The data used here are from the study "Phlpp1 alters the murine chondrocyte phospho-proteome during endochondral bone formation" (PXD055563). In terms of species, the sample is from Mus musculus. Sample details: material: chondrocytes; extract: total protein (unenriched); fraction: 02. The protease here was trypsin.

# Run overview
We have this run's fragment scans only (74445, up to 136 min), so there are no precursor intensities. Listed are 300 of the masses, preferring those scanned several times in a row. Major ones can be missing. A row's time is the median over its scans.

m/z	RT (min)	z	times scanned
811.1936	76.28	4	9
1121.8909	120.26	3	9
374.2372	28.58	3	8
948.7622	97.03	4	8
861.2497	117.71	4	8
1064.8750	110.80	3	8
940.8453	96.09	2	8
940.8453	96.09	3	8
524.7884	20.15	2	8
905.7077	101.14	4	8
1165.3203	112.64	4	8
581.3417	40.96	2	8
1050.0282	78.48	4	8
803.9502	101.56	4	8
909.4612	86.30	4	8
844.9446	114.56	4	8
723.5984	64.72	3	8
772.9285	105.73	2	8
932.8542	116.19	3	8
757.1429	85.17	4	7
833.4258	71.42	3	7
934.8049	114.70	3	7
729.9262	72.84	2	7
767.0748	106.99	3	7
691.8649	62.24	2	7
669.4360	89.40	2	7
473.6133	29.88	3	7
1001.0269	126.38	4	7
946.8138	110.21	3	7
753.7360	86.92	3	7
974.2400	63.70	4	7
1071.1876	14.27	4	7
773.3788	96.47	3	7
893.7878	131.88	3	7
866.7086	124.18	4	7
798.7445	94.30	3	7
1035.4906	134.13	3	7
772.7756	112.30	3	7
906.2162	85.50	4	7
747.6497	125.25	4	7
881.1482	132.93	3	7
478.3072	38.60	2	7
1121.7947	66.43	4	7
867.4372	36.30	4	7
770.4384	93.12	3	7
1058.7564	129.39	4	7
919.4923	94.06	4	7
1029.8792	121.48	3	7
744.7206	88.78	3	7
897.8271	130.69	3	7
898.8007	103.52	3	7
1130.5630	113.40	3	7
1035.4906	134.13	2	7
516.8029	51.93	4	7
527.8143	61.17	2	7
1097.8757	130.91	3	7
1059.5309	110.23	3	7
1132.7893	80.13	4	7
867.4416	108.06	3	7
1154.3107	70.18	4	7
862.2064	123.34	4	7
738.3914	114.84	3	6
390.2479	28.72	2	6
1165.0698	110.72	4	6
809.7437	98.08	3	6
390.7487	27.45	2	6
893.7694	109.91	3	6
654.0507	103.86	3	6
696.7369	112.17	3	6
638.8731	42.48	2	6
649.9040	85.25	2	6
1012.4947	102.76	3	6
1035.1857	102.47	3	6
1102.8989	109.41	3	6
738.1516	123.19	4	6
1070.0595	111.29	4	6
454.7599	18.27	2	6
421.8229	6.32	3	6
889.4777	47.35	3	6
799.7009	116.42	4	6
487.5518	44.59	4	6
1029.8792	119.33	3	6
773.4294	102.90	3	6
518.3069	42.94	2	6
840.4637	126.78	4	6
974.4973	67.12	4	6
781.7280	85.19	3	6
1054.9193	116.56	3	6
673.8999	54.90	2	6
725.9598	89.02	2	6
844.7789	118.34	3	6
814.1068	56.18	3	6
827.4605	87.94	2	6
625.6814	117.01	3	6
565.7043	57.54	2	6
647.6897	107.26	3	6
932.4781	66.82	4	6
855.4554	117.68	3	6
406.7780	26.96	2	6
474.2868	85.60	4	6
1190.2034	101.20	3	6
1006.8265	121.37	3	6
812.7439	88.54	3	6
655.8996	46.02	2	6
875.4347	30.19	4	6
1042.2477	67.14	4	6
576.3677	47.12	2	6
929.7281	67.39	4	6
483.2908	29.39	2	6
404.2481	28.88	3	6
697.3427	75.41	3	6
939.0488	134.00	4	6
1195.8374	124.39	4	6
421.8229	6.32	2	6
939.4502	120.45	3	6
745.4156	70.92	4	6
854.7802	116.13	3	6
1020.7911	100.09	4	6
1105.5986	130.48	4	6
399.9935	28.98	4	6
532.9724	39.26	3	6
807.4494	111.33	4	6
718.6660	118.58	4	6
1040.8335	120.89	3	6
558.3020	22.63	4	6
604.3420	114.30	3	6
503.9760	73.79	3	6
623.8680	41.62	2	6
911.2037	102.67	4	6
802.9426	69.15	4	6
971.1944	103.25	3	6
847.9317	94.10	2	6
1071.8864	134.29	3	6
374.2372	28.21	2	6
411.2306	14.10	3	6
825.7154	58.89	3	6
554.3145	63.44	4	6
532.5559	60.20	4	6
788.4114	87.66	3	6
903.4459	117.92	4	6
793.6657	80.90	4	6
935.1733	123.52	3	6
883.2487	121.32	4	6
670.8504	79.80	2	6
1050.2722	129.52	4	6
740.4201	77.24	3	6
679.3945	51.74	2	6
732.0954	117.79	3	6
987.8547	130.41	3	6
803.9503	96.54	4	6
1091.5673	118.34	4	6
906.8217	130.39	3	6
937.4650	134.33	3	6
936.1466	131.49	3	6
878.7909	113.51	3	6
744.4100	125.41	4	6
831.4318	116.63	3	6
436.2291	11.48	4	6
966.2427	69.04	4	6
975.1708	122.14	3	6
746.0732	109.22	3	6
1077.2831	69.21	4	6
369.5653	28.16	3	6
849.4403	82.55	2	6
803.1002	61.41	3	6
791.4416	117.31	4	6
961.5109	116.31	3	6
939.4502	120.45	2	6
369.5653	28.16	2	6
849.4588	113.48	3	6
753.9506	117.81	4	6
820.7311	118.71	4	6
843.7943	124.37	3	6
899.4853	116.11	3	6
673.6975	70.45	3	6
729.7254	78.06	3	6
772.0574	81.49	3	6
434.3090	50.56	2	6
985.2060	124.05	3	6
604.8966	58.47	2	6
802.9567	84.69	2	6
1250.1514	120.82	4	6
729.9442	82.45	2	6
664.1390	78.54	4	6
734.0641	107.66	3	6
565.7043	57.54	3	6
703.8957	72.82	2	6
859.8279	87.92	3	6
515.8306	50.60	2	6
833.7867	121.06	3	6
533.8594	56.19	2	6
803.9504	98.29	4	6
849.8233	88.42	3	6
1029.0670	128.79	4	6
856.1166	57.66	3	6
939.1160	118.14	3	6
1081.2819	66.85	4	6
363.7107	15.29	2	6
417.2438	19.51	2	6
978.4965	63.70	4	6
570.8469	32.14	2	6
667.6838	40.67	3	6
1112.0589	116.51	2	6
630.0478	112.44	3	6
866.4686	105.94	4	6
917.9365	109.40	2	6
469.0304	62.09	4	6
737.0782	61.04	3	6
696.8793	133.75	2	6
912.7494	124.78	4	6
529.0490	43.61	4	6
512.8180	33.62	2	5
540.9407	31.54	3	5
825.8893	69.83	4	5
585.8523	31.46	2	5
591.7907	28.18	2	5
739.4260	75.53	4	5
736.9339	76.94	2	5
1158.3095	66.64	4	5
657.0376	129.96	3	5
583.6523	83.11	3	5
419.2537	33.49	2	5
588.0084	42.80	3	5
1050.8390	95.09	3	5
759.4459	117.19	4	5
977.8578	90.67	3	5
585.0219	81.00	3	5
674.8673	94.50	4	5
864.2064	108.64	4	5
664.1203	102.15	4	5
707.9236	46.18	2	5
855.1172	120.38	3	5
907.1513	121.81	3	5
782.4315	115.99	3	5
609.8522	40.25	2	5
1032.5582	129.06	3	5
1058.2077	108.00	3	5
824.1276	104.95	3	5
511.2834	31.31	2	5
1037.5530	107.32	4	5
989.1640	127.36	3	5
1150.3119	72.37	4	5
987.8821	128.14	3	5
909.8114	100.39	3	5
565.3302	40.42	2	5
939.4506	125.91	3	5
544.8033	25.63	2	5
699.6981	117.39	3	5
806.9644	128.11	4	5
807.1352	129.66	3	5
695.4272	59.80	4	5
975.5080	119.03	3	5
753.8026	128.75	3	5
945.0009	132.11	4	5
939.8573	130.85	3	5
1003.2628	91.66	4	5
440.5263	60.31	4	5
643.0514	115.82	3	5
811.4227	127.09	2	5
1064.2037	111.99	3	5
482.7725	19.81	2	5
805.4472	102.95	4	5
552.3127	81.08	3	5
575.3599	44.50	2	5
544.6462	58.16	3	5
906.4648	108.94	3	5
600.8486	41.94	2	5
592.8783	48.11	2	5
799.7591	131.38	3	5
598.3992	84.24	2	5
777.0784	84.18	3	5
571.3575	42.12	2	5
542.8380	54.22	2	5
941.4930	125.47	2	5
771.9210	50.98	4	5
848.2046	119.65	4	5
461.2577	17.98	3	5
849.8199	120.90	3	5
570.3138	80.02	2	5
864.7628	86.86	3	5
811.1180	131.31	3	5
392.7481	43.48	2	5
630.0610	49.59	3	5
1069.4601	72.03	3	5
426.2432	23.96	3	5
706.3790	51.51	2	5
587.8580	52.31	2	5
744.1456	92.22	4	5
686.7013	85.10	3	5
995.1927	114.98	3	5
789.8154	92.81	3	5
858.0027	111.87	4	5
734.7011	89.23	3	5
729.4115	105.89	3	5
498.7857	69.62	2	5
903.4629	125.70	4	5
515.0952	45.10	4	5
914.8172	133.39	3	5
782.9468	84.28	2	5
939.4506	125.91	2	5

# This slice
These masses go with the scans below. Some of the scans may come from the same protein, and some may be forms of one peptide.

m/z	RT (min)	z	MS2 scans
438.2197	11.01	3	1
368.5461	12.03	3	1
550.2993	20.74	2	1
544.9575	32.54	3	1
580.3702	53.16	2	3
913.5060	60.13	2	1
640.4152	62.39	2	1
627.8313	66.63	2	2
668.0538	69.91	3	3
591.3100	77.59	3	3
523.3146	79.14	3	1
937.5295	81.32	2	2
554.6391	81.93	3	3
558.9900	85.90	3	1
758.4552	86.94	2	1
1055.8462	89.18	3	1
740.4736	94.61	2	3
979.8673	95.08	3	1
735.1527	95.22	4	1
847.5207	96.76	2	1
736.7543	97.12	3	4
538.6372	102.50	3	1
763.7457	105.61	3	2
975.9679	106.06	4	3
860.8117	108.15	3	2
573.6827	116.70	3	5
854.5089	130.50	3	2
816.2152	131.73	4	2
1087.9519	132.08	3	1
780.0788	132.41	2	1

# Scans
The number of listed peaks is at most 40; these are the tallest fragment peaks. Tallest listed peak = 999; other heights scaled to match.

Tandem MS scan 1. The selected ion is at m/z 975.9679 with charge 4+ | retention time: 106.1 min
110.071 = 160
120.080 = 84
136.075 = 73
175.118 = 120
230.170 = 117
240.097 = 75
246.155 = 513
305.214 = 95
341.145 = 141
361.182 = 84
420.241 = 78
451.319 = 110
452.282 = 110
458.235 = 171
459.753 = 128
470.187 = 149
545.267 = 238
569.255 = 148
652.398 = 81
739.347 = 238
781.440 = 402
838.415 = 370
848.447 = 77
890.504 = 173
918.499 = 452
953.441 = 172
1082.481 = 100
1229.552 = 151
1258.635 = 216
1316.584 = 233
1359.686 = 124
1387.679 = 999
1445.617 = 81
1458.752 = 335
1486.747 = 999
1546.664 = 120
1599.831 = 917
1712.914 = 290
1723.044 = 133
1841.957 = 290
Labelled peaks:
* 175.118 = y1 +R
* 246.155 = y2 +A
* 361.182 = y3 +D
* 458.235 = y4 +P
* 545.267 = y5 +S
* 739.347 = y7 +GH
* 838.415 = y8 +V
* 953.441 = y9 +D
* 1082.481 = y10 +E
* 1229.552 = y11 +F
* 1316.584 = y12 +S
* 1445.617 = y13 +E
* 1546.664 = y14 +T
* 452.282 = b1 +(tmtpro)-F
* 652.398 = b3 +LS
* 781.440 = b4 +E
* 918.499 = b5 +H
* 459.753 = b5²⁺
* 1258.635 = b9
* 1387.679 = b10 +E
* 1486.747 = b11 +V
* 1599.831 = b12 +L
* 1712.914 = b13 +L
* 1841.957 = b14 +E
* 890.504 = a5
* 1359.686 = a10
* 1458.752 = a11
* 341.145 = internal PGGE
* 470.187 = internal PGGEE
* 569.255 = internal PGGEEV
* 110.071 = H immonium
* 120.080 = F immonium
* 305.214 = whole tag
Sequences that fit:
1. (tmtpro)-FLSEHPGGEEVLLEQAGADATESFEDVGHSPDAR - 99%

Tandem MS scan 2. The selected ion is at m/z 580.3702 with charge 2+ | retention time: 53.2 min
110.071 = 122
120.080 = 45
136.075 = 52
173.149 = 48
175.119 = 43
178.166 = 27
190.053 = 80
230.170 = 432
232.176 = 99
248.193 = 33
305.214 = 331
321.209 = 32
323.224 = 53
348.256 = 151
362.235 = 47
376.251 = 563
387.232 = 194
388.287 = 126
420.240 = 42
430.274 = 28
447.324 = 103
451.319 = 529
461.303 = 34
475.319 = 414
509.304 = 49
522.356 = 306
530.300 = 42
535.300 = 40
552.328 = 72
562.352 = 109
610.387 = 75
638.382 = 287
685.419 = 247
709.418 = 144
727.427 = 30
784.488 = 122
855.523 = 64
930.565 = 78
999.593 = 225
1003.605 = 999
Labelled peaks: none
Sequences that fit: not identified

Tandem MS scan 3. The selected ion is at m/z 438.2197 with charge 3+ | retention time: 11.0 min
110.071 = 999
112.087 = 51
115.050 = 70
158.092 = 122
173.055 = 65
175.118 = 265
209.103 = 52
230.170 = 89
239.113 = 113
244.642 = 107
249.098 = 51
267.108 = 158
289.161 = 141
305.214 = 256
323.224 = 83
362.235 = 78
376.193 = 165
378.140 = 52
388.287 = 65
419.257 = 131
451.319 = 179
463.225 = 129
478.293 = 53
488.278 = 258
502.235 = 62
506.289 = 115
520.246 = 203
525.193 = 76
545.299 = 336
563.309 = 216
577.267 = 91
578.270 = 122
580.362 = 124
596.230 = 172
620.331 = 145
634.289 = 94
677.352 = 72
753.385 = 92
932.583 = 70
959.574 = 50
Labelled peaks:
* 175.118 = y1 +R
* 289.161 = y3 +GG
* 376.193 = y4 +S
* 463.225 = y5 +S
* 520.246 = y6 +G
* 577.267 = y7 +G
* 634.289 = y8 +G
* 362.235 = b1 +(tmtpro)-G
* 419.257 = b2 +G
* 506.289 = b3 +S
* 563.309 = b4 +G
* 620.331 = b5 +G
* 677.352 = b6 +G
* 158.092 = y1-NH3
* 502.235 = y6-H2O
* 488.278 = b3-H2O
* 545.299 = b4-H2O
* 478.293 = a3
* 115.050 = internal GG
* 112.087 = R-NH3 immonium
* 305.214 = whole tag
* 578.270 = y7 13C
Sequences that fit:
1. (tmtpro)-GGSGGGGGGSSGGR picked at isotope +2 - 99%

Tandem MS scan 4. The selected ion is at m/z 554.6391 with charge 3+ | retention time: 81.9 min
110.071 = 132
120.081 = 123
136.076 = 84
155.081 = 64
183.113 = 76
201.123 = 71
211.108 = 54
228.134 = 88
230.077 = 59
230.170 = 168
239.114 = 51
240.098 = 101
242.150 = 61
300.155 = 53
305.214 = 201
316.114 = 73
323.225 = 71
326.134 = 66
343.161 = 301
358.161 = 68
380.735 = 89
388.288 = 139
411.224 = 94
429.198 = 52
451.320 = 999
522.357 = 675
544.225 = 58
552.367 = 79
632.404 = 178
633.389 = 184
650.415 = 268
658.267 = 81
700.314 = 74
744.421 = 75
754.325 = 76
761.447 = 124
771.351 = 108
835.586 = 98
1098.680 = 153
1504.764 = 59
Labelled peaks:
* 451.320 = y1 +K(tmtpro)
* 522.357 = y2 +A
* 650.415 = y3 +Q
* 228.134 = b2 +LN
* 343.161 = b3 +D
* 700.314 = b6 +LED
* 771.351 = b7 +A
* 632.404 = y3-H2O
* 633.389 = y3-NH3
* 761.447 = y4-NH3
* 211.108 = b2-NH3
* 326.134 = b3-NH3
* 754.325 = b7-NH3
* 230.077 = internal ND
* 242.150 = internal LQ
* 300.155 = internal DAL
* 316.114 = internal EDA
* 358.161 = internal DLE
* 429.198 = internal LEDA
* 305.214 = whole tag
Sequences that fit:
1. LNDLEDALQQAK(tmtpro) - 99%

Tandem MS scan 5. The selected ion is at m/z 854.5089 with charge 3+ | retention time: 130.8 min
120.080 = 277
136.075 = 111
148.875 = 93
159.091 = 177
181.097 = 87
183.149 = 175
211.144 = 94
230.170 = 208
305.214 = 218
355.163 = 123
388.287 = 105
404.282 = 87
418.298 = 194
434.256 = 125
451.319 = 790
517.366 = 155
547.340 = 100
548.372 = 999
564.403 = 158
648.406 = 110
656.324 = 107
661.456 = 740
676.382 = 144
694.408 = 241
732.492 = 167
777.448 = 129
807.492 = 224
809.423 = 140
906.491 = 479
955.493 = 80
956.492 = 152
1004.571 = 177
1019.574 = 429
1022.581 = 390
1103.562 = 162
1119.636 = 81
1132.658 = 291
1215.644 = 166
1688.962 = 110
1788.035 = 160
Labelled peaks:
* 451.319 = y1 +K(tmtpro)
* 548.372 = y2 +P
* 661.456 = y3 +L
* 418.298 = b1 +(tmtpro)-L
* 517.366 = b2 +V
* 648.406 = b3 +M
* 777.448 = b4 +E
* 906.491 = b5 +E
* 1019.574 = b6 +L
* 1132.658 = b7 +L
* 183.149 = internal LP-CO
* 211.144 = internal LP
* 656.324 = internal PTLQTD
* 305.214 = whole tag
Sequences that fit:
1. (tmtpro)-LVMEELLPTLQTDLLPK(tmtpro) - 99%

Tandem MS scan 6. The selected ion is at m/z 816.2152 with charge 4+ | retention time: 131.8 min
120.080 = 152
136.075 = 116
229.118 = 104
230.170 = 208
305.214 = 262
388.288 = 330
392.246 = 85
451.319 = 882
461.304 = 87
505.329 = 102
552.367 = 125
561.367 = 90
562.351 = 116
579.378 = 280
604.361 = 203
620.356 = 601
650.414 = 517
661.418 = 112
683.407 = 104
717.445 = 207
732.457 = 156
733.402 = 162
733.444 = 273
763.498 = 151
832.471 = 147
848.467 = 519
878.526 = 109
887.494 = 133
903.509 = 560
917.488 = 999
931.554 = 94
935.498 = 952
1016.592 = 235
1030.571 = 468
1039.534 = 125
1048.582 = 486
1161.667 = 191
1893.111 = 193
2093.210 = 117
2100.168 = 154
Labelled peaks:
* 451.319 = y1 +K(tmtpro)
* 579.378 = y2 +Q
* 650.414 = y3 +A
* 763.498 = y4 +I
* 878.526 = y5 +D
* 392.246 = b1 +(tmtpro)-S
* 505.329 = b2 +L
* 620.356 = b3 +D
* 733.444 = b4 +L
* 848.467 = b5 +D
* 935.498 = b6 +S
* 1048.582 = b7 +I
* 1161.667 = b8 +I
* 1893.111 = b12
* 561.367 = y2-H2O
* 562.351 = y2-NH3
* 917.488 = b6-H2O
* 1030.571 = b7-H2O
* 229.118 = internal LD
* 661.418 = internal EVK(tmtpro)
* 732.457 = internal AEVK(tmtpro)
* 136.075 = Y immonium
* 305.214 = whole tag
Sequences that fit:
1. (tmtpro)-SLDLDSIIAEVK(tmtpro)AQYEDIAQK(tmtpro) - 99%

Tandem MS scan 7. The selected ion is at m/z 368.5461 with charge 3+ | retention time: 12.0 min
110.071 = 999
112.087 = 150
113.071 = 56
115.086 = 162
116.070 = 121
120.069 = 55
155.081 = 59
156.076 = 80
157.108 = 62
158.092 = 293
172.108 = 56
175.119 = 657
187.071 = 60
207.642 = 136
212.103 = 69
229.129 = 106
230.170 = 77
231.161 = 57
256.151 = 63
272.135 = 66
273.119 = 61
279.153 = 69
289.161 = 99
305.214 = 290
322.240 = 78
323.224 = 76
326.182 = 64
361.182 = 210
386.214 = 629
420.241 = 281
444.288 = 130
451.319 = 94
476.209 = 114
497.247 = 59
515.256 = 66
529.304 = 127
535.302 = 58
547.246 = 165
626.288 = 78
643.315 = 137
Labelled peaks:
* 175.119 = y1 +R
* 289.161 = y3 +GG
* 386.214 = y4 +P
* 515.256 = y5 +E
* 643.315 = y6 +Q
* 231.161 = b1²⁺ +(tmtpro)-R
* 157.108 = y1-H2O
* 158.092 = y1-NH3
* 272.135 = y3-NH3
* 497.247 = y5-H2O
* 626.288 = y6-NH3
* 212.103 = internal PGG
* 112.087 = R-NH3 immonium
* 305.214 = whole tag
Sequences that fit:
1. (tmtpro)-RQEPGGR - 99%

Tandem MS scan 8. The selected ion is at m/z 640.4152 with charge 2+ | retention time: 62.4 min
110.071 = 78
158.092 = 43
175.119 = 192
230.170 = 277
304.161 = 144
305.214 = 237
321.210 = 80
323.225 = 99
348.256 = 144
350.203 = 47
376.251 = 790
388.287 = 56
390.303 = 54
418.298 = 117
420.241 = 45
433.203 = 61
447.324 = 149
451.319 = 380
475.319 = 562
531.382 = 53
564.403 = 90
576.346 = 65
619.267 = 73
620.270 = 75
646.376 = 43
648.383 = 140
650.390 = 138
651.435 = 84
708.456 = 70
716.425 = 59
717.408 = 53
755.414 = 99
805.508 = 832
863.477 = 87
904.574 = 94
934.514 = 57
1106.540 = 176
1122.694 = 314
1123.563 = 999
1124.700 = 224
Labelled peaks:
* 451.319 = y1 +K(tmtpro)
* 564.403 = y2 +L
* 651.435 = y3 +S
* 708.456 = y4 +G
* 805.508 = y5 +P
* 904.574 = y6 +V
* 376.251 = b1 +(tmtpro)-A
* 475.319 = b2 +V
* 716.425 = b5 +PGS
* 348.256 = a1
* 447.324 = a2
* 305.214 = whole tag
Sequences that fit:
1. (tmtpro)-AVPGSLK(tmtpro) - 75%
2. (tmtpro)-AVPGSIK(tmtpro) - 20%

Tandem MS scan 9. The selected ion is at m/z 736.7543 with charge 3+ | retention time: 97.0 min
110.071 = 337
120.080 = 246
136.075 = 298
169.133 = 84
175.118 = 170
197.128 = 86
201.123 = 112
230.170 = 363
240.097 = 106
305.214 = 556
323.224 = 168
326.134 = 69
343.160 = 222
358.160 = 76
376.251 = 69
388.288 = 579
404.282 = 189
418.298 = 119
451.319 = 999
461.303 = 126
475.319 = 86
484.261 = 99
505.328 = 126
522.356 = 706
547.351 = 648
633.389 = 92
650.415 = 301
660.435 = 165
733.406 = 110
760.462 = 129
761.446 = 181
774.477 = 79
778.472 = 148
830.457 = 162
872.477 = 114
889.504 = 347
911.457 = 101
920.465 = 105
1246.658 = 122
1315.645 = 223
Compared with scan 4, this peptide measures about 546.35 Da heavier. Recurring here: scan 4's y1, y2 and y3. Moved by the same mass: that scan's b2 to 774.477 (b4 here), b3 to 889.504 (b5 here), b6 to 1246.658 (b8 here).
Labelled peaks:
* 451.319 = y1 +K(tmtpro)
* 522.356 = y2 +A
* 650.415 = y3 +Q
* 778.472 = y4 +Q
* 547.351 = b2 +NK(tmtpro)
* 660.435 = b3 +L
* 774.477 = b4 +N
* 889.504 = b5 +D
* 1246.658 = b8 +LED
* 505.328 = y2-NH3
* 633.389 = y3-NH3
* 760.462 = y4-H2O
* 761.446 = y4-NH3
* 872.477 = b5-NH3
* 343.160 = internal LND
* 358.160 = internal DLE
* 305.214 = whole tag
Sequences that fit:
1. NK(tmtpro)LNDLEDALQQAK(tmtpro) - 99%

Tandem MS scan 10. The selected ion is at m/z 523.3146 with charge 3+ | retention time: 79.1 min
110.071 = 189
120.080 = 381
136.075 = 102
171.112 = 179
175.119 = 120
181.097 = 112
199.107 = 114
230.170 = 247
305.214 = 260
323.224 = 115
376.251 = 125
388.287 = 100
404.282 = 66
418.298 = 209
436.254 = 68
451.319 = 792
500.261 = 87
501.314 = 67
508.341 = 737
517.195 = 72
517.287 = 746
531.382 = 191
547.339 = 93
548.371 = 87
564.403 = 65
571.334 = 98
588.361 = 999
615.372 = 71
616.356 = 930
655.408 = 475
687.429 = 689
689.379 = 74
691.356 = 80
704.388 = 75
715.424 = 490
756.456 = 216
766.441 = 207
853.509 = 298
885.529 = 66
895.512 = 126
Labelled peaks:
* 451.319 = y1 +K(tmtpro)
* 508.341 = y2 +G
* 655.408 = y3 +F
* 756.456 = y4 +T
* 853.509 = y5 +P
* 517.287 = b4
* 616.356 = b5 +V
* 715.424 = b6 +V
* 500.261 = b4-NH3
* 895.512 = b8-H2O
* 588.361 = a5
* 687.429 = a6
* 171.112 = internal PT-CO
* 181.097 = internal PT-H2O
* 199.107 = internal PT
* 120.080 = F immonium
* 305.214 = whole tag
Sequences that fit:
1. RFVNVVPTFGK(tmtpro) - 99%

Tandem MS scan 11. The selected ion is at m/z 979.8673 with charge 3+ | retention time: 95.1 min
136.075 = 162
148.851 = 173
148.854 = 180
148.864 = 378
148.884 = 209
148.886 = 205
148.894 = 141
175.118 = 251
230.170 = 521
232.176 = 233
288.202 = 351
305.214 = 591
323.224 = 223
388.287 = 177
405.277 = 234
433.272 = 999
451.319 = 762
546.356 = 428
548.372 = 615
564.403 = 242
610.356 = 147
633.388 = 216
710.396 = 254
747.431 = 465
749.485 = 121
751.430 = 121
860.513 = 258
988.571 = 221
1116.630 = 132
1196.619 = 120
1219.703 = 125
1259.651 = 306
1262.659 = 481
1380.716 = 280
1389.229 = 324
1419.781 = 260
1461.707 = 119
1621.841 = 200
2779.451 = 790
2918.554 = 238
Labelled peaks:
* 451.319 = y1 +K(tmtpro)
* 564.403 = y2 +L
* 749.485 = y4 +NA
* 1219.703 = y8
* 610.356 = y8²⁺
* 1419.781 = y10 +AE
* 710.396 = y10²⁺
* 1621.841 = y12 +SD
* 1196.619 = y19²⁺
* 433.272 = b1 +(tmtpro)-Q
* 546.356 = b2 +I
* 633.388 = b3 +S
* 747.431 = b4 +N
* 860.513 = b5 +L
* 988.571 = b6 +Q
* 1116.630 = b7 +Q
* 405.277 = a1
* 305.214 = whole tag
Sequences that fit:
1. (tmtpro)-QISNLQQSISDAEQRGENALK(tmtpro) - 99%

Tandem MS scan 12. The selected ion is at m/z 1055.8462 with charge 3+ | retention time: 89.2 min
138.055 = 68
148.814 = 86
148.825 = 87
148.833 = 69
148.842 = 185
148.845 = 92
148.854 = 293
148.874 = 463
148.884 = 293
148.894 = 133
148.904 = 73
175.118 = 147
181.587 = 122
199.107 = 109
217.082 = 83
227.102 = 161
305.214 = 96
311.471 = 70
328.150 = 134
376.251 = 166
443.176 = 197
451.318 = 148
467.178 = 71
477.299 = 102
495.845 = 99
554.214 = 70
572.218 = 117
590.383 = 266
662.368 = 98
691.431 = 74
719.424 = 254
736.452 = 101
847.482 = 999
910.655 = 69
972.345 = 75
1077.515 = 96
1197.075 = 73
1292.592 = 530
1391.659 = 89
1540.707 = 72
Labelled peaks:
* 175.118 = y1 +R
* 1292.592 = y11
* 1391.659 = y12 +V
* 376.251 = b1 +(tmtpro)-A
* 477.299 = b2 +T
* 590.383 = b3 +L
* 719.424 = b4 +E
* 847.482 = b5 +Q
* 691.431 = a4
* 328.150 = internal PET
* 443.176 = internal PETD
* 572.218 = internal PETDE
* 305.214 = whole tag
Sequences that fit:
1. (tmtpro)-ATLEQPETDEVEQVSESNSIEELER - 90%

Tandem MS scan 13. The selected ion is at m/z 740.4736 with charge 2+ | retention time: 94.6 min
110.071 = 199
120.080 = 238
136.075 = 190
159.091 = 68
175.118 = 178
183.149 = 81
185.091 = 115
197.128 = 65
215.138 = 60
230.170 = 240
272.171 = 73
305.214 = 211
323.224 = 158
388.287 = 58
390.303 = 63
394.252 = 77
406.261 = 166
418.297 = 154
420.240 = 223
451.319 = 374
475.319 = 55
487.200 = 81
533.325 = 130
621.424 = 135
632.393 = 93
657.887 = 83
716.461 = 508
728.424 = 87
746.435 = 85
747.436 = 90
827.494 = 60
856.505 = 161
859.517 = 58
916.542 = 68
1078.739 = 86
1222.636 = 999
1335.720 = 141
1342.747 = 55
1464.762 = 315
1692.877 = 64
Labelled peaks:
* 451.319 = y1 +K(tmtpro)
* 621.424 = y3 +GL
* 420.240 = b1 +(tmtpro)-D
* 533.325 = b2 +L
* 632.393 = b3 +V
* 746.435 = b4 +N
* 859.517 = b5 +I
* 916.542 = b6 +G
* 728.424 = b4-H2O
* 305.214 = whole tag
Sequences that fit:
1. (tmtpro)-DLVNIGLK(tmtpro) - 99%

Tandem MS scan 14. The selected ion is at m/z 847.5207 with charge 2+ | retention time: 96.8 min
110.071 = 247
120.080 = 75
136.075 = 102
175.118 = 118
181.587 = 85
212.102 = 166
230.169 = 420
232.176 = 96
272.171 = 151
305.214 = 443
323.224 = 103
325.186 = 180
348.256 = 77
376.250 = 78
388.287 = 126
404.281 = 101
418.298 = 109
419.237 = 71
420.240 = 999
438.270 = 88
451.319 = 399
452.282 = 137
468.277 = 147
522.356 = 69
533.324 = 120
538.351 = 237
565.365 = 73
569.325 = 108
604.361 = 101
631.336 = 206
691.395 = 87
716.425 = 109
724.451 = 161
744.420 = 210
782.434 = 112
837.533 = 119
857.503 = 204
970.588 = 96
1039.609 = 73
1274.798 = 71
Labelled peaks:
* 451.319 = y1 +K(tmtpro)
* 538.351 = y2 +S
* 724.451 = y4 +SV
* 837.533 = y5 +L
* 1274.798 = y9
* 420.240 = b1 +(tmtpro)-D
* 631.336 = b3 +PN
* 744.420 = b4 +L
* 857.503 = b5 +L
* 970.588 = b6 +L
* 1039.609 = b7-H2O
* 716.425 = a4
* 212.102 = internal PN
* 325.186 = internal PNL
* 438.270 = internal PNLL
* 305.214 = whole tag
Sequences that fit:
1. (tmtpro)-DPNLLLSVSK(tmtpro) - 99%

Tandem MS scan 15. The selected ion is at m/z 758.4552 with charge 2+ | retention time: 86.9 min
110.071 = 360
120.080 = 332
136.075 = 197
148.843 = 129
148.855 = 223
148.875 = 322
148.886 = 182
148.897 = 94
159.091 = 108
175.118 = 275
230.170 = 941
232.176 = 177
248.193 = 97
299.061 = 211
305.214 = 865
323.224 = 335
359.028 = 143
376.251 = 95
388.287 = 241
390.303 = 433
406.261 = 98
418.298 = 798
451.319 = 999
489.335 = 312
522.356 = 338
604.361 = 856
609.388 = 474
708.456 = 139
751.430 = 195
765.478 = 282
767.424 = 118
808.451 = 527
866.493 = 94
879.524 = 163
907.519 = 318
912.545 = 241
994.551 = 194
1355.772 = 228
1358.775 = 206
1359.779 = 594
Labelled peaks:
* 451.319 = y1 +K(tmtpro)
* 522.356 = y2 +A
* 609.388 = y3 +S
* 708.456 = y4 +V
* 765.478 = y5 +G
* 912.545 = y6 +F
* 418.298 = b1 +(tmtpro)-L
* 489.335 = b2 +A
* 604.361 = b3 +D
* 751.430 = b4 +F
* 808.451 = b5 +G
* 907.519 = b6 +V
* 994.551 = b7 +S
* 390.303 = a1
* 879.524 = a6
* 120.080 = F immonium
* 305.214 = whole tag
Sequences that fit:
1. (tmtpro)-LADFGVSAK(tmtpro) - 99%

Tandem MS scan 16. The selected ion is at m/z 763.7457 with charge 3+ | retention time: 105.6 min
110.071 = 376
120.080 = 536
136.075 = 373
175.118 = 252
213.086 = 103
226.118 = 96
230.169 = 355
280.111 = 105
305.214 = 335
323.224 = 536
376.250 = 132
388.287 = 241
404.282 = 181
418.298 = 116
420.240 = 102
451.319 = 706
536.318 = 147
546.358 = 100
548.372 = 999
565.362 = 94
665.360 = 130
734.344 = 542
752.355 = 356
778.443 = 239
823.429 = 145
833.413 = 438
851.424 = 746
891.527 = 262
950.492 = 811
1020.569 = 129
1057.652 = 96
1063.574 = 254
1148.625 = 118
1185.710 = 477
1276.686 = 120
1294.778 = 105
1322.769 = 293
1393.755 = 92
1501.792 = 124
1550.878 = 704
Labelled peaks:
* 451.319 = y1 +K(tmtpro)
* 548.372 = y2 +P
* 420.240 = b1 +(tmtpro)-D
* 752.355 = b4 +NMS
* 851.424 = b5 +V
* 950.492 = b6 +V
* 1063.574 = b7 +L
* 734.344 = b4-H2O
* 833.413 = b5-H2O
* 823.429 = a5
* 120.080 = F immonium
* 305.214 = whole tag
Sequences that fit:
1. (tmtpro)-DNMSVVLVC(cam)FSNAPK(tmtpro) - 99%

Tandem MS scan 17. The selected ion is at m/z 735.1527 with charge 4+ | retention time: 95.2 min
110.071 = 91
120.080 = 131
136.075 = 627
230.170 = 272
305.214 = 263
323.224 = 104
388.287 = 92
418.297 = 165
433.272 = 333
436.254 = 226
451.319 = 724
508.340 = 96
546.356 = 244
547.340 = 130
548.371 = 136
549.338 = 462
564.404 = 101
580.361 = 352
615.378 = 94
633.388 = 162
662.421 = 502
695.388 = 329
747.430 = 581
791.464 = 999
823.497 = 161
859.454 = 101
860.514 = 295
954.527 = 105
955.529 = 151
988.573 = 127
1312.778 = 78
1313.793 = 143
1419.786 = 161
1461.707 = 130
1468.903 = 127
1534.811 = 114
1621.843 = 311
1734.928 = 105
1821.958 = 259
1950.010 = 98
The same neutral mass as scan 11, in a different charge state and at about the same time. Recurring here: that scan's b3, b4, b5, b6, y1, y2, y10 and y12.
Labelled peaks:
* 451.319 = y1 +K(tmtpro)
* 564.404 = y2 +L
* 1419.786 = y10
* 1534.811 = y11 +D
* 1621.843 = y12 +S
* 1734.928 = y13 +I
* 1821.958 = y14 +S
* 1950.010 = y15 +Q
* 433.272 = b1 +(tmtpro)-Q
* 546.356 = b2 +I
* 633.388 = b3 +S
* 747.430 = b4 +N
* 860.514 = b5 +L
* 988.573 = b6 +Q
* 859.454 = y13-NH3²⁺
* 615.378 = b3-H2O
* 305.214 = whole tag
Sequences that fit:
1. (tmtpro)-QISNLQQSISDAEQRGENALK(tmtpro) - 99%
Probable co-eluting peptide: (tmtpro)-MLLEYTDSSYDEK(tmtpro) (3+, m/z 734.71): b2 549.338, y2 580.361, b3 662.421, y3 695.388, b4 791.464, b5 954.527

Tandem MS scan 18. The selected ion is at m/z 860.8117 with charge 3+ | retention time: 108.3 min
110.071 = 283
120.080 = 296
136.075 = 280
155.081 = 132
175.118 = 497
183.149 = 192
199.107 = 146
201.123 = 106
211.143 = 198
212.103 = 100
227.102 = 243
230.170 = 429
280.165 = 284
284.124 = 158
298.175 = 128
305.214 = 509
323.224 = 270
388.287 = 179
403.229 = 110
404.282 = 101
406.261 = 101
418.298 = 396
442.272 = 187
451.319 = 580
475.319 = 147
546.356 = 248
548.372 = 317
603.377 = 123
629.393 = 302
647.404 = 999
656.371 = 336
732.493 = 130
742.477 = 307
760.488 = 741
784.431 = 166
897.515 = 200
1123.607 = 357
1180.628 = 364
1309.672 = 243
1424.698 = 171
Labelled peaks:
* 175.118 = y1 +R
* 403.229 = y3 +ID
* 656.371 = y6 +GPV
* 784.431 = y7 +Q
* 897.515 = y8 +L
* 1123.607 = y10 +PE
* 1180.628 = y11 +G
* 1309.672 = y12 +E
* 1424.698 = y13 +D
* 418.298 = b1 +(tmtpro)-L
* 475.319 = b2 +G
* 546.356 = b3 +A
* 647.404 = b4 +T
* 760.488 = b5 +I
* 629.393 = b4-H2O
* 742.477 = b5-H2O
* 732.493 = a5
* 155.081 = internal GP
* 183.149 = internal IP-CO
* 199.107 = internal PE-CO
* 201.123 = internal LS
* 211.143 = internal IP
* 227.102 = internal PE
* 280.165 = internal PLS-H2O
* 284.124 = internal EGP
* 298.175 = internal PLS
* 305.214 = whole tag
Sequences that fit:
1. (tmtpro)-LGATIPLSVDEGPELQGPVIDR - 99%

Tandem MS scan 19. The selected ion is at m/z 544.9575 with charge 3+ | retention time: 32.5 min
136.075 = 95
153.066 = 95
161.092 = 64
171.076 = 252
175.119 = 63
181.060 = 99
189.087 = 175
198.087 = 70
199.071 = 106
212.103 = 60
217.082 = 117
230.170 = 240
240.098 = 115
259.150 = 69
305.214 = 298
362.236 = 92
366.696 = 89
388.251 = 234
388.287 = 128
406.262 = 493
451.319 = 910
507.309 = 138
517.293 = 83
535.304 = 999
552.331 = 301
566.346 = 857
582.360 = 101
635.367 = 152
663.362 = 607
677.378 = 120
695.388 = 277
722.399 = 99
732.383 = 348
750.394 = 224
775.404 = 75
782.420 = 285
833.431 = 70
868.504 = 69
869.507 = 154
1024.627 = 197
Labelled peaks:
* 451.319 = y1 +K(tmtpro)
* 566.346 = y2 +D
* 695.388 = y3 +E
* 782.420 = y4 +S
* 406.262 = b1 +(tmtpro)-T
* 535.304 = b2 +E
* 663.362 = b3 +Q
* 750.394 = b4 +S
* 677.378 = y3-H2O
* 517.293 = b2-H2O
* 732.383 = b4-H2O
* 833.431 = b5-H2O
* 507.309 = a2
* 635.367 = a3
* 722.399 = a4
* 161.092 = internal ST-CO
* 171.076 = internal ST-H2O
* 189.087 = internal ST
* 199.071 = internal SE-H2O
* 217.082 = internal SE
* 305.214 = whole tag
Sequences that fit:
1. (tmtpro)-TEQSTSEDK(tmtpro) - 99%

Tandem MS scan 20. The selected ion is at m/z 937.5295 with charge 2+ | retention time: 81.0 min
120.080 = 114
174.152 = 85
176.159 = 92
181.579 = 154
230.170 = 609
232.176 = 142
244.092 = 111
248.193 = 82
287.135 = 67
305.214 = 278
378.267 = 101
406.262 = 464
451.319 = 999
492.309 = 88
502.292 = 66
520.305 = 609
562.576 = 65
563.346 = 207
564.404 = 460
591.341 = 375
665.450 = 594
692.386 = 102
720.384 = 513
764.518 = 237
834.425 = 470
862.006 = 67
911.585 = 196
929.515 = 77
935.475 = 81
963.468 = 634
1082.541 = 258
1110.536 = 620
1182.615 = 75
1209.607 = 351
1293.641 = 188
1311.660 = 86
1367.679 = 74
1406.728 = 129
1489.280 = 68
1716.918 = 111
Labelled peaks:
* 451.319 = y1 +K(tmtpro)
* 564.404 = y2 +I
* 665.450 = y3 +T
* 764.518 = y4 +V
* 911.585 = y5 +F
* 406.262 = b1 +(tmtpro)-T
* 520.305 = b2 +N
* 591.341 = b3 +A
* 720.384 = b4 +E
* 834.425 = b5 +N
* 963.468 = b6 +E
* 1110.536 = b7 +F
* 1209.607 = b8 +V
* 502.292 = b2-H2O
* 378.267 = a1
* 492.309 = a2
* 563.346 = a3
* 692.386 = a4
* 935.475 = a6
* 1082.541 = a7
* 244.092 = internal EN
* 120.080 = F immonium
* 305.214 = whole tag
Sequences that fit:
1. (tmtpro)-TNAENEFVTIK(tmtpro) - 99%

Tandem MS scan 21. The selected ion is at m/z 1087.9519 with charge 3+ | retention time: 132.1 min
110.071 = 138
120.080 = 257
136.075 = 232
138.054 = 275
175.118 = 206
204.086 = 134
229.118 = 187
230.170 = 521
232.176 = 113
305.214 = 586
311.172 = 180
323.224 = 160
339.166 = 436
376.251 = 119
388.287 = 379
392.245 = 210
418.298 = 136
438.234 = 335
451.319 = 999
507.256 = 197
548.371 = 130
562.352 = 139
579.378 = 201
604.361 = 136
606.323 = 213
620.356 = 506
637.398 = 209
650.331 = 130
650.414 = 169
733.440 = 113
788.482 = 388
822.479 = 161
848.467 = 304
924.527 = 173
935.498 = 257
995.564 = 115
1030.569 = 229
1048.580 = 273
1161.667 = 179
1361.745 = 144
Same neutral mass as scan 6, at another charge and at about the same time. Recurring here: scan 6's b4, b5, b6, b7, b8, y1, y2 and y3.
Labelled peaks:
* 451.319 = y1 +K(tmtpro)
* 579.378 = y2 +Q
* 650.414 = y3 +A
* 392.245 = b1 +(tmtpro)-S
* 620.356 = b3 +LD
* 733.440 = b4 +L
* 848.467 = b5 +D
* 935.498 = b6 +S
* 1048.580 = b7 +I
* 1161.667 = b8 +I
* 1361.745 = b10 +AE
* 562.352 = y2-NH3
* 1030.569 = b7-H2O
* 136.075 = Y immonium
* 305.214 = whole tag
Sequences that fit:
1. (tmtpro)-SLDLDSIIAEVK(tmtpro)AQYEDIAQK(tmtpro) - 99%

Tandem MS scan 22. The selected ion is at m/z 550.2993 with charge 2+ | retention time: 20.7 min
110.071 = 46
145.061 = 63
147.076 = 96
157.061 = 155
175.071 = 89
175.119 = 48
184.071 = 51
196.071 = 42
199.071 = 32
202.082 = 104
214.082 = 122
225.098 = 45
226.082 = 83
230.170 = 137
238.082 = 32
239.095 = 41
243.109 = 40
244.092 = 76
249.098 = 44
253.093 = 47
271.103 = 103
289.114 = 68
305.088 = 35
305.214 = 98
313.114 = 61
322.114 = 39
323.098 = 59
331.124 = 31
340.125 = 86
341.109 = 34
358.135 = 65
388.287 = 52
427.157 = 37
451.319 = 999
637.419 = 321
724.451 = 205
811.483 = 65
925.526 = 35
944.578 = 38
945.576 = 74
Labelled peaks:
* 451.319 = y1 +K(tmtpro)
* 637.419 = y3 +SV
* 724.451 = y4 +S
* 811.483 = y5 +S
* 925.526 = y7 +GG
* 175.071 = b2 +SS
* 289.114 = b4 +GG
* 157.061 = b2-H2O
* 214.082 = b3-H2O
* 271.103 = b4-H2O
* 358.135 = b5-H2O
* 147.076 = a2
* 145.061 = internal SG
* 184.071 = internal SGG-H2O
* 202.082 = internal SGG
* 305.214 = whole tag
Sequences that fit:
1. SSGGSSSVK(tmtpro) - 99%

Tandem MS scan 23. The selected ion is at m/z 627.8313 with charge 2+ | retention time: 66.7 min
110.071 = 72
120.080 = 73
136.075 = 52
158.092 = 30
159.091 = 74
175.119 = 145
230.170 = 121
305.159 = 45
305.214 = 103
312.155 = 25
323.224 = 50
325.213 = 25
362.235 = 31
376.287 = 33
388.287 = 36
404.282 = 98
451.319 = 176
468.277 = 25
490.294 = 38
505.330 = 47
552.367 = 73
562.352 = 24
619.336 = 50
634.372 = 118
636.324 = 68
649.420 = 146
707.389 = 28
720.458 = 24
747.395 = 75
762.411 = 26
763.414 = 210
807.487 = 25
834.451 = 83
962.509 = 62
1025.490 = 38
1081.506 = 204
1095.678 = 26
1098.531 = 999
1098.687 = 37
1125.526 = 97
Labelled peaks:
* 175.119 = y1 +R
* 636.324 = y4 +QWF
* 362.235 = b1 +(tmtpro)-G
* 490.294 = b2 +Q
* 619.336 = b3 +E
* 747.395 = b4 +Q
* 158.092 = y1-NH3
* 305.159 = y2-NH3
* 120.080 = F immonium
* 159.091 = W immonium
* 305.214 = whole tag
Sequences that fit:
1. (tmtpro)-GQEQWFR - 99%

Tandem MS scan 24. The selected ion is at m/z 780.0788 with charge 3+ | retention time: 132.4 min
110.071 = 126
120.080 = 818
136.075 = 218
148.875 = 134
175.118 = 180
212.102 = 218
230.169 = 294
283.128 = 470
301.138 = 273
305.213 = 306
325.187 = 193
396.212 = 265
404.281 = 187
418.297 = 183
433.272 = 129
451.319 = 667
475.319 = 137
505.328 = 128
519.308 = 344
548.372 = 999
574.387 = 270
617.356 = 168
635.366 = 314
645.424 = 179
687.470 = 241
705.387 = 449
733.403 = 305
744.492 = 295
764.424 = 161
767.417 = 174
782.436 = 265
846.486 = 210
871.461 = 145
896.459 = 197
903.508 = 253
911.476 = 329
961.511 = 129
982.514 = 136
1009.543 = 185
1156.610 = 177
Labelled peaks:
* 175.118 = y1 +R
* 767.417 = y6
* 896.459 = y7 +E
* 1009.543 = y8 +L
* 1156.610 = y9 +F
* 433.272 = b1 +(tmtpro)-Q
* 635.366 = b3 +TT
* 782.436 = b4 +F
* 911.476 = b5 +E
* 982.514 = b6 +A
* 617.356 = b3-H2O
* 764.424 = b4-H2O
* 120.080 = F immonium
* 305.213 = whole tag
Sequences that fit:
1. (tmtpro)-QTTFEAQAFLEAVQFFR picked at isotope +1 - 99%

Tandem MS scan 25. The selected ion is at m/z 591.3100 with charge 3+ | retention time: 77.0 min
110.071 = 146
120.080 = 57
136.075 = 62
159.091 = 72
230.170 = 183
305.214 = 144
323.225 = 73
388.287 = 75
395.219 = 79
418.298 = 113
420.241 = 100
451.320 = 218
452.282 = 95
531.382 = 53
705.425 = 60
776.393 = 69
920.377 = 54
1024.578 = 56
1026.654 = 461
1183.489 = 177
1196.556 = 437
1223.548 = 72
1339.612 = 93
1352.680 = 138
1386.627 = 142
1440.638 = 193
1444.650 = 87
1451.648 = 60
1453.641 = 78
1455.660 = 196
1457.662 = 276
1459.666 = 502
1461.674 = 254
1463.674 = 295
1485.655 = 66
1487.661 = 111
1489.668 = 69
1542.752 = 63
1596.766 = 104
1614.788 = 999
Labelled peaks: none
Sequences that fit: unknown

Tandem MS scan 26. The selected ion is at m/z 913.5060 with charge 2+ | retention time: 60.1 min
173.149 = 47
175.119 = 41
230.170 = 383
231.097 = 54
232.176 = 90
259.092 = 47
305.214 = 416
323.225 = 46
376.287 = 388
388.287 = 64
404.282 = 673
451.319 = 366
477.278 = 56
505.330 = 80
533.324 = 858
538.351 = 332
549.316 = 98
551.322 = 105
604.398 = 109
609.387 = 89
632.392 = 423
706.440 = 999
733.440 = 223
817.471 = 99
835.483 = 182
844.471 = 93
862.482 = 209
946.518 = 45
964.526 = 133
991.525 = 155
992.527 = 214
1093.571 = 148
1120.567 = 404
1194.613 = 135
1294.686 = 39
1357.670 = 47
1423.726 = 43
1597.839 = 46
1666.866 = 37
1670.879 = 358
Labelled peaks:
* 451.319 = y1 +K(tmtpro)
* 538.351 = y2 +S
* 609.387 = y3 +A
* 706.440 = y4 +P
* 835.483 = y5 +E
* 964.526 = y6 +E
* 1093.571 = y7 +E
* 1194.613 = y8 +T
* 404.282 = b1 +(tmtpro)-V
* 533.324 = b2 +E
* 632.392 = b3 +V
* 733.440 = b4 +T
* 862.482 = b5 +E
* 991.525 = b6 +E
* 1120.567 = b7 +E
* 817.471 = y5-H2O
* 946.518 = y6-H2O
* 844.471 = b5-H2O
* 1357.670 = b10-H2O
* 376.287 = a1
* 505.330 = a2
* 604.398 = a3
* 231.097 = internal TE
* 259.092 = internal EE
* 305.214 = whole tag
Sequences that fit:
1. (tmtpro)-VEVTEEEPASK(tmtpro) - 99%

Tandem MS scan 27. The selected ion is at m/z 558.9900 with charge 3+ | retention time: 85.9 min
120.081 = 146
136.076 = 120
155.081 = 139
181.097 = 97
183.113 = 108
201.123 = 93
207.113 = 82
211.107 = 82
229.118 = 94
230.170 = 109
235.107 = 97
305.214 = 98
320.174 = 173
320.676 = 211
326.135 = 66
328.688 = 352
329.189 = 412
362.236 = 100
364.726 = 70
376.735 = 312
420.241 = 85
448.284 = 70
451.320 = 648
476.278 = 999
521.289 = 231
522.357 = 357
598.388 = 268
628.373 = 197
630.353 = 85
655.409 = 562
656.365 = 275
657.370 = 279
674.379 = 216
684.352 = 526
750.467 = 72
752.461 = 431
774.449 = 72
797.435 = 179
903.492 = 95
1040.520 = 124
Labelled peaks:
* 451.320 = y1 +K(tmtpro)
* 522.357 = y2 +A
* 750.467 = y4 +DL
* 420.241 = b1 +(tmtpro)-D
* 521.289 = b2 +T
* 684.352 = b3 +Y
* 797.435 = b4 +L
* 1040.520 = b6 +QD
* 136.076 = Y immonium
* 305.214 = whole tag
Sequences that fit:
1. (tmtpro)-DTYLQDLAK(tmtpro) - 99%

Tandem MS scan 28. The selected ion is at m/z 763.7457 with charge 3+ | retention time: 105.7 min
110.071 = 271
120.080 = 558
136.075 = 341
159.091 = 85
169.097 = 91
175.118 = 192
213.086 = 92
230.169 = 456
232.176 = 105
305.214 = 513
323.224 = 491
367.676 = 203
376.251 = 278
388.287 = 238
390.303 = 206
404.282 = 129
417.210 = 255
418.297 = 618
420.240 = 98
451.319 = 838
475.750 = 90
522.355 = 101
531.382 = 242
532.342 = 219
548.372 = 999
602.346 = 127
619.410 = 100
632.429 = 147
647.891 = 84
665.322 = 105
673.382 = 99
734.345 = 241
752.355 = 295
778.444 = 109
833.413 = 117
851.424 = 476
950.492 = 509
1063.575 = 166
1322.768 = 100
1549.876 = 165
Same precursor as scan 16 and at about the same time. Shared peaks include that scan's b1, b4, b5, b6, b7, y1 and y2.
Labelled peaks:
* 451.319 = y1 +K(tmtpro)
* 548.372 = y2 +P
* 619.410 = y3 +A
* 420.240 = b1 +(tmtpro)-D
* 665.322 = b3 +NM
* 752.355 = b4 +S
* 851.424 = b5 +V
* 950.492 = b6 +V
* 1063.575 = b7 +L
* 734.345 = b4-H2O
* 833.413 = b5-H2O
* 169.097 = internal AP
* 120.080 = F immonium
* 305.214 = whole tag
Sequences that fit:
1. (tmtpro)-DNMSVVLVC(cam)FSNAPK(tmtpro) - 99%

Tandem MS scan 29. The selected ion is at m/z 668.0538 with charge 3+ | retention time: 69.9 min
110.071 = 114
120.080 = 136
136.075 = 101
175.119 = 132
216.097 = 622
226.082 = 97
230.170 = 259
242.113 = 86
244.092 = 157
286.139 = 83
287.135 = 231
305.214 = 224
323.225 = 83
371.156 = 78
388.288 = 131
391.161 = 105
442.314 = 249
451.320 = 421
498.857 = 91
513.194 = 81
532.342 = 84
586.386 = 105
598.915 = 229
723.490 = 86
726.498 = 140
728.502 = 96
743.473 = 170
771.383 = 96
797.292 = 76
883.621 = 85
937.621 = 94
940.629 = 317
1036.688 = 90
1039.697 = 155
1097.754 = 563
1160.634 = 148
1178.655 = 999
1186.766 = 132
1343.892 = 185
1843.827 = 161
Labelled peaks:
* 451.320 = y1 +K(tmtpro)
* 883.621 = y2 +K(tmtpro)
* 442.314 = y2²⁺
* 498.857 = y3²⁺ +I
* 1097.754 = y4 +T
* 598.915 = y5²⁺ +V
* 1343.892 = y6 +F
* 216.097 = b2 +TN
* 287.135 = b3 +A
* 513.194 = b5-NH3
* 391.161 = internal NEF
* 120.080 = F immonium
* 305.214 = whole tag
Sequences that fit:
1. TNAENEFVTIK(tmtpro)K(tmtpro) - 99%

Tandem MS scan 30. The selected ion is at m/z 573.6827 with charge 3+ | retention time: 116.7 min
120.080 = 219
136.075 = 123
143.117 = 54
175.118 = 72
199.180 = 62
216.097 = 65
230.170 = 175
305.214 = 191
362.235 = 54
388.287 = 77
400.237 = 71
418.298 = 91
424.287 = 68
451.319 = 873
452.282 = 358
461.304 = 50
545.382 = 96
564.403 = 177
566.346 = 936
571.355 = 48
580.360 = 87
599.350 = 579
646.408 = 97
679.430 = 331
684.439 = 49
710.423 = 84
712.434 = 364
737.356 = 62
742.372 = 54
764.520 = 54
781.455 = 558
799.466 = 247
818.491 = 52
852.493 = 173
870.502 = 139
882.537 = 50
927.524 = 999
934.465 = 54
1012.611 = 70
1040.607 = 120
Labelled peaks:
* 451.319 = y1 +K(tmtpro)
* 566.346 = y2 +D
* 679.430 = y3 +I
* 452.282 = b1 +(tmtpro)-F
* 599.350 = b2 +F
* 712.434 = b3 +L
* 799.466 = b4 +S
* 870.502 = b5 +A
* 927.524 = b6 +G
* 1040.607 = b7 +L
* 781.455 = b4-H2O
* 852.493 = b5-H2O
* 424.287 = a1
* 571.355 = a2
* 684.439 = a3
* 1012.611 = a7
* 216.097 = internal SAG
* 120.080 = F immonium
* 305.214 = whole tag
Sequences that fit:
1. (tmtpro)-FFLSAGLIDK(tmtpro) - 99%

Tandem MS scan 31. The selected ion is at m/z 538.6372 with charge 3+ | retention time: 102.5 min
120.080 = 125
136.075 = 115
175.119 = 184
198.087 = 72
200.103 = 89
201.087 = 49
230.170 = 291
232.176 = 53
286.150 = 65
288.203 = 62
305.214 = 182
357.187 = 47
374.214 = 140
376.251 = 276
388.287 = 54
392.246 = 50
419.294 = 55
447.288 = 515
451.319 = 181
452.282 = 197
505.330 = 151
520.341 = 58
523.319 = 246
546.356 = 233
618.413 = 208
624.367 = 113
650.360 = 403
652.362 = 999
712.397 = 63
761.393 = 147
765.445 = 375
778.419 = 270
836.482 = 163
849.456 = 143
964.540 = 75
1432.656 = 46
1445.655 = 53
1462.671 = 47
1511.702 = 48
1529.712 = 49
Labelled peaks:
* 175.119 = y1 +R
* 374.214 = y3 +AQ
* 650.360 = y5 +IY
* 778.419 = y6 +Q
* 849.456 = y7 +A
* 452.282 = b1 +(tmtpro)-F
* 523.319 = b2 +A
* 652.362 = b3 +E
* 765.445 = b4 +L
* 836.482 = b5 +A
* 964.540 = b6 +Q
* 286.150 = y2-NH3
* 357.187 = y3-NH3
* 761.393 = y6-NH3
* 624.367 = a3
* 200.103 = internal AQ
* 201.087 = internal AE
* 120.080 = F immonium
* 136.075 = Y immonium
* 305.214 = whole tag
Sequences that fit:
1. (tmtpro)-FAELAQIYAQR - 99%

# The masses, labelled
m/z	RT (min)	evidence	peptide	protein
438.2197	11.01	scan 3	(tmtpro)-GGSGGGGGGSSGGR picked at isotope +2	KRT1 of Homo sapiens (or a close relative), a contaminant
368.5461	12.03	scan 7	(tmtpro)-RQEPGGR	Eed (or a close relative)
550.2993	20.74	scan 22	SSGGSSSVK(tmtpro)	KRT1 of Homo sapiens (or a close relative), a contaminant
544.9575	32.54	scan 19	(tmtpro)-TEQSTSEDK(tmtpro)	Slk
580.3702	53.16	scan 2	not assigned	-
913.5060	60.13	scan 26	(tmtpro)-VEVTEEEPASK(tmtpro)	Surf6
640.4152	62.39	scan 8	(tmtpro)-AVPGSLK(tmtpro) (I or L uncertain)	Niban1 (or a close relative)
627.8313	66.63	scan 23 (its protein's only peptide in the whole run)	(tmtpro)-GQEQWFR	H2-D1 (or a close relative) (rests on one peptide)
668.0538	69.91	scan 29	TNAENEFVTIK(tmtpro)K(tmtpro)	KRT1 of Homo sapiens (or a close relative), a contaminant
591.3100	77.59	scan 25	not assigned	-
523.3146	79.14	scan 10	RFVNVVPTFGK(tmtpro)	Fau
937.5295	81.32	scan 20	(tmtpro)-TNAENEFVTIK(tmtpro)	KRT1 of Homo sapiens (or a close relative), a contaminant
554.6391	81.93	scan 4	LNDLEDALQQAK(tmtpro)	KRT1 of Homo sapiens (or a close relative), a contaminant
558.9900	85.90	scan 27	(tmtpro)-DTYLQDLAK(tmtpro)	Surf6
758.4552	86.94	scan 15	(tmtpro)-LADFGVSAK(tmtpro)	Slk (or a close relative)
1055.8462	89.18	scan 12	(tmtpro)-ATLEQPETDEVEQVSESNSIEELER	Slk
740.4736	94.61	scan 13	(tmtpro)-DLVNIGLK(tmtpro)	Tmem43
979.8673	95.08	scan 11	(tmtpro)-QISNLQQSISDAEQRGENALK(tmtpro)	KRT1 of Homo sapiens (or a close relative), a contaminant
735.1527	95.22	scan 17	(tmtpro)-QISNLQQSISDAEQRGENALK(tmtpro)	KRT1 of Homo sapiens (or a close relative), a contaminant
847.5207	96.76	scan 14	(tmtpro)-DPNLLLSVSK(tmtpro)	Eed (or a close relative)
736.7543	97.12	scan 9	NK(tmtpro)LNDLEDALQQAK(tmtpro)	KRT1 of Homo sapiens (or a close relative), a contaminant
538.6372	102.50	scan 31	(tmtpro)-FAELAQIYAQR	Nit2
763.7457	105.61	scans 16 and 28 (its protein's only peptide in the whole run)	(tmtpro)-DNMSVVLVC(cam)FSNAPK(tmtpro)	Ppm1b (rests on one peptide)
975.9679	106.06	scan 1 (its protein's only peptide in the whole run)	(tmtpro)-FLSEHPGGEEVLLEQAGADATESFEDVGHSPDAR	Cyb5b (rests on one peptide)
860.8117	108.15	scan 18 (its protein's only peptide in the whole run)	(tmtpro)-LGATIPLSVDEGPELQGPVIDR	Polr1h (rests on one peptide)
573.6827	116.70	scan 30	(tmtpro)-FFLSAGLIDK(tmtpro)	Tmem43
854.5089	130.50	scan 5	(tmtpro)-LVMEELLPTLQTDLLPK(tmtpro)	Niban1
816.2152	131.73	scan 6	(tmtpro)-SLDLDSIIAEVK(tmtpro)AQYEDIAQK(tmtpro)	KRT1 of Homo sapiens (or a close relative), a contaminant
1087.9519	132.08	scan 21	(tmtpro)-SLDLDSIIAEVK(tmtpro)AQYEDIAQK(tmtpro)	KRT1 of Homo sapiens (or a close relative), a contaminant
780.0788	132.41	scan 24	(tmtpro)-QTTFEAQAFLEAVQFFR picked at isotope +1	Niban1

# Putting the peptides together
- Scans 3, 4, 6, 9, 11, 17, 20, 21, 22 and 29: 8 peptides of Keratin, type II cytoskeletal 1 (KRT1, P04264, Homo sapiens), a common contaminant. These scans cover residues 278-289, 344-364, 418-438, 442-455, 589-602 and 625-633 of its 644 residues.
- Scans 5, 8 and 24: 3 peptides of Protein Niban 1 (Niban1, Q3UW53). These scans cover residues 204-220, 243-259 and 695-701 of its 926 residues. 1 of the peptides could also come from a close relative.
- Scans 7 and 14: 2 peptides of Isoform 2 of Polycomb protein EED (Eed, Q921E6-2). These scans cover residues 50-56 and 261-270 of its 500 residues. Each could also come from a close relative.
- Scans 12, 15 and 19: 3 peptides of STE20-like serine/threonine-protein kinase (Slk, O54988). These scans cover residues 171-179, 367-375 and 629-653 of its 1233 residues. 1 of the peptides could also come from a close relative.
- Scans 13 and 30: 2 peptides of Transmembrane protein 43 (Tmem43, Q9DBS1). These scans cover residues 190-199 and 342-349 of its 400 residues.
- Scans 26 and 27: 2 peptides of Surfeit locus protein 6 (Surf6, P70279). These scans cover residues 8-16 and 197-207 of its 355 residues.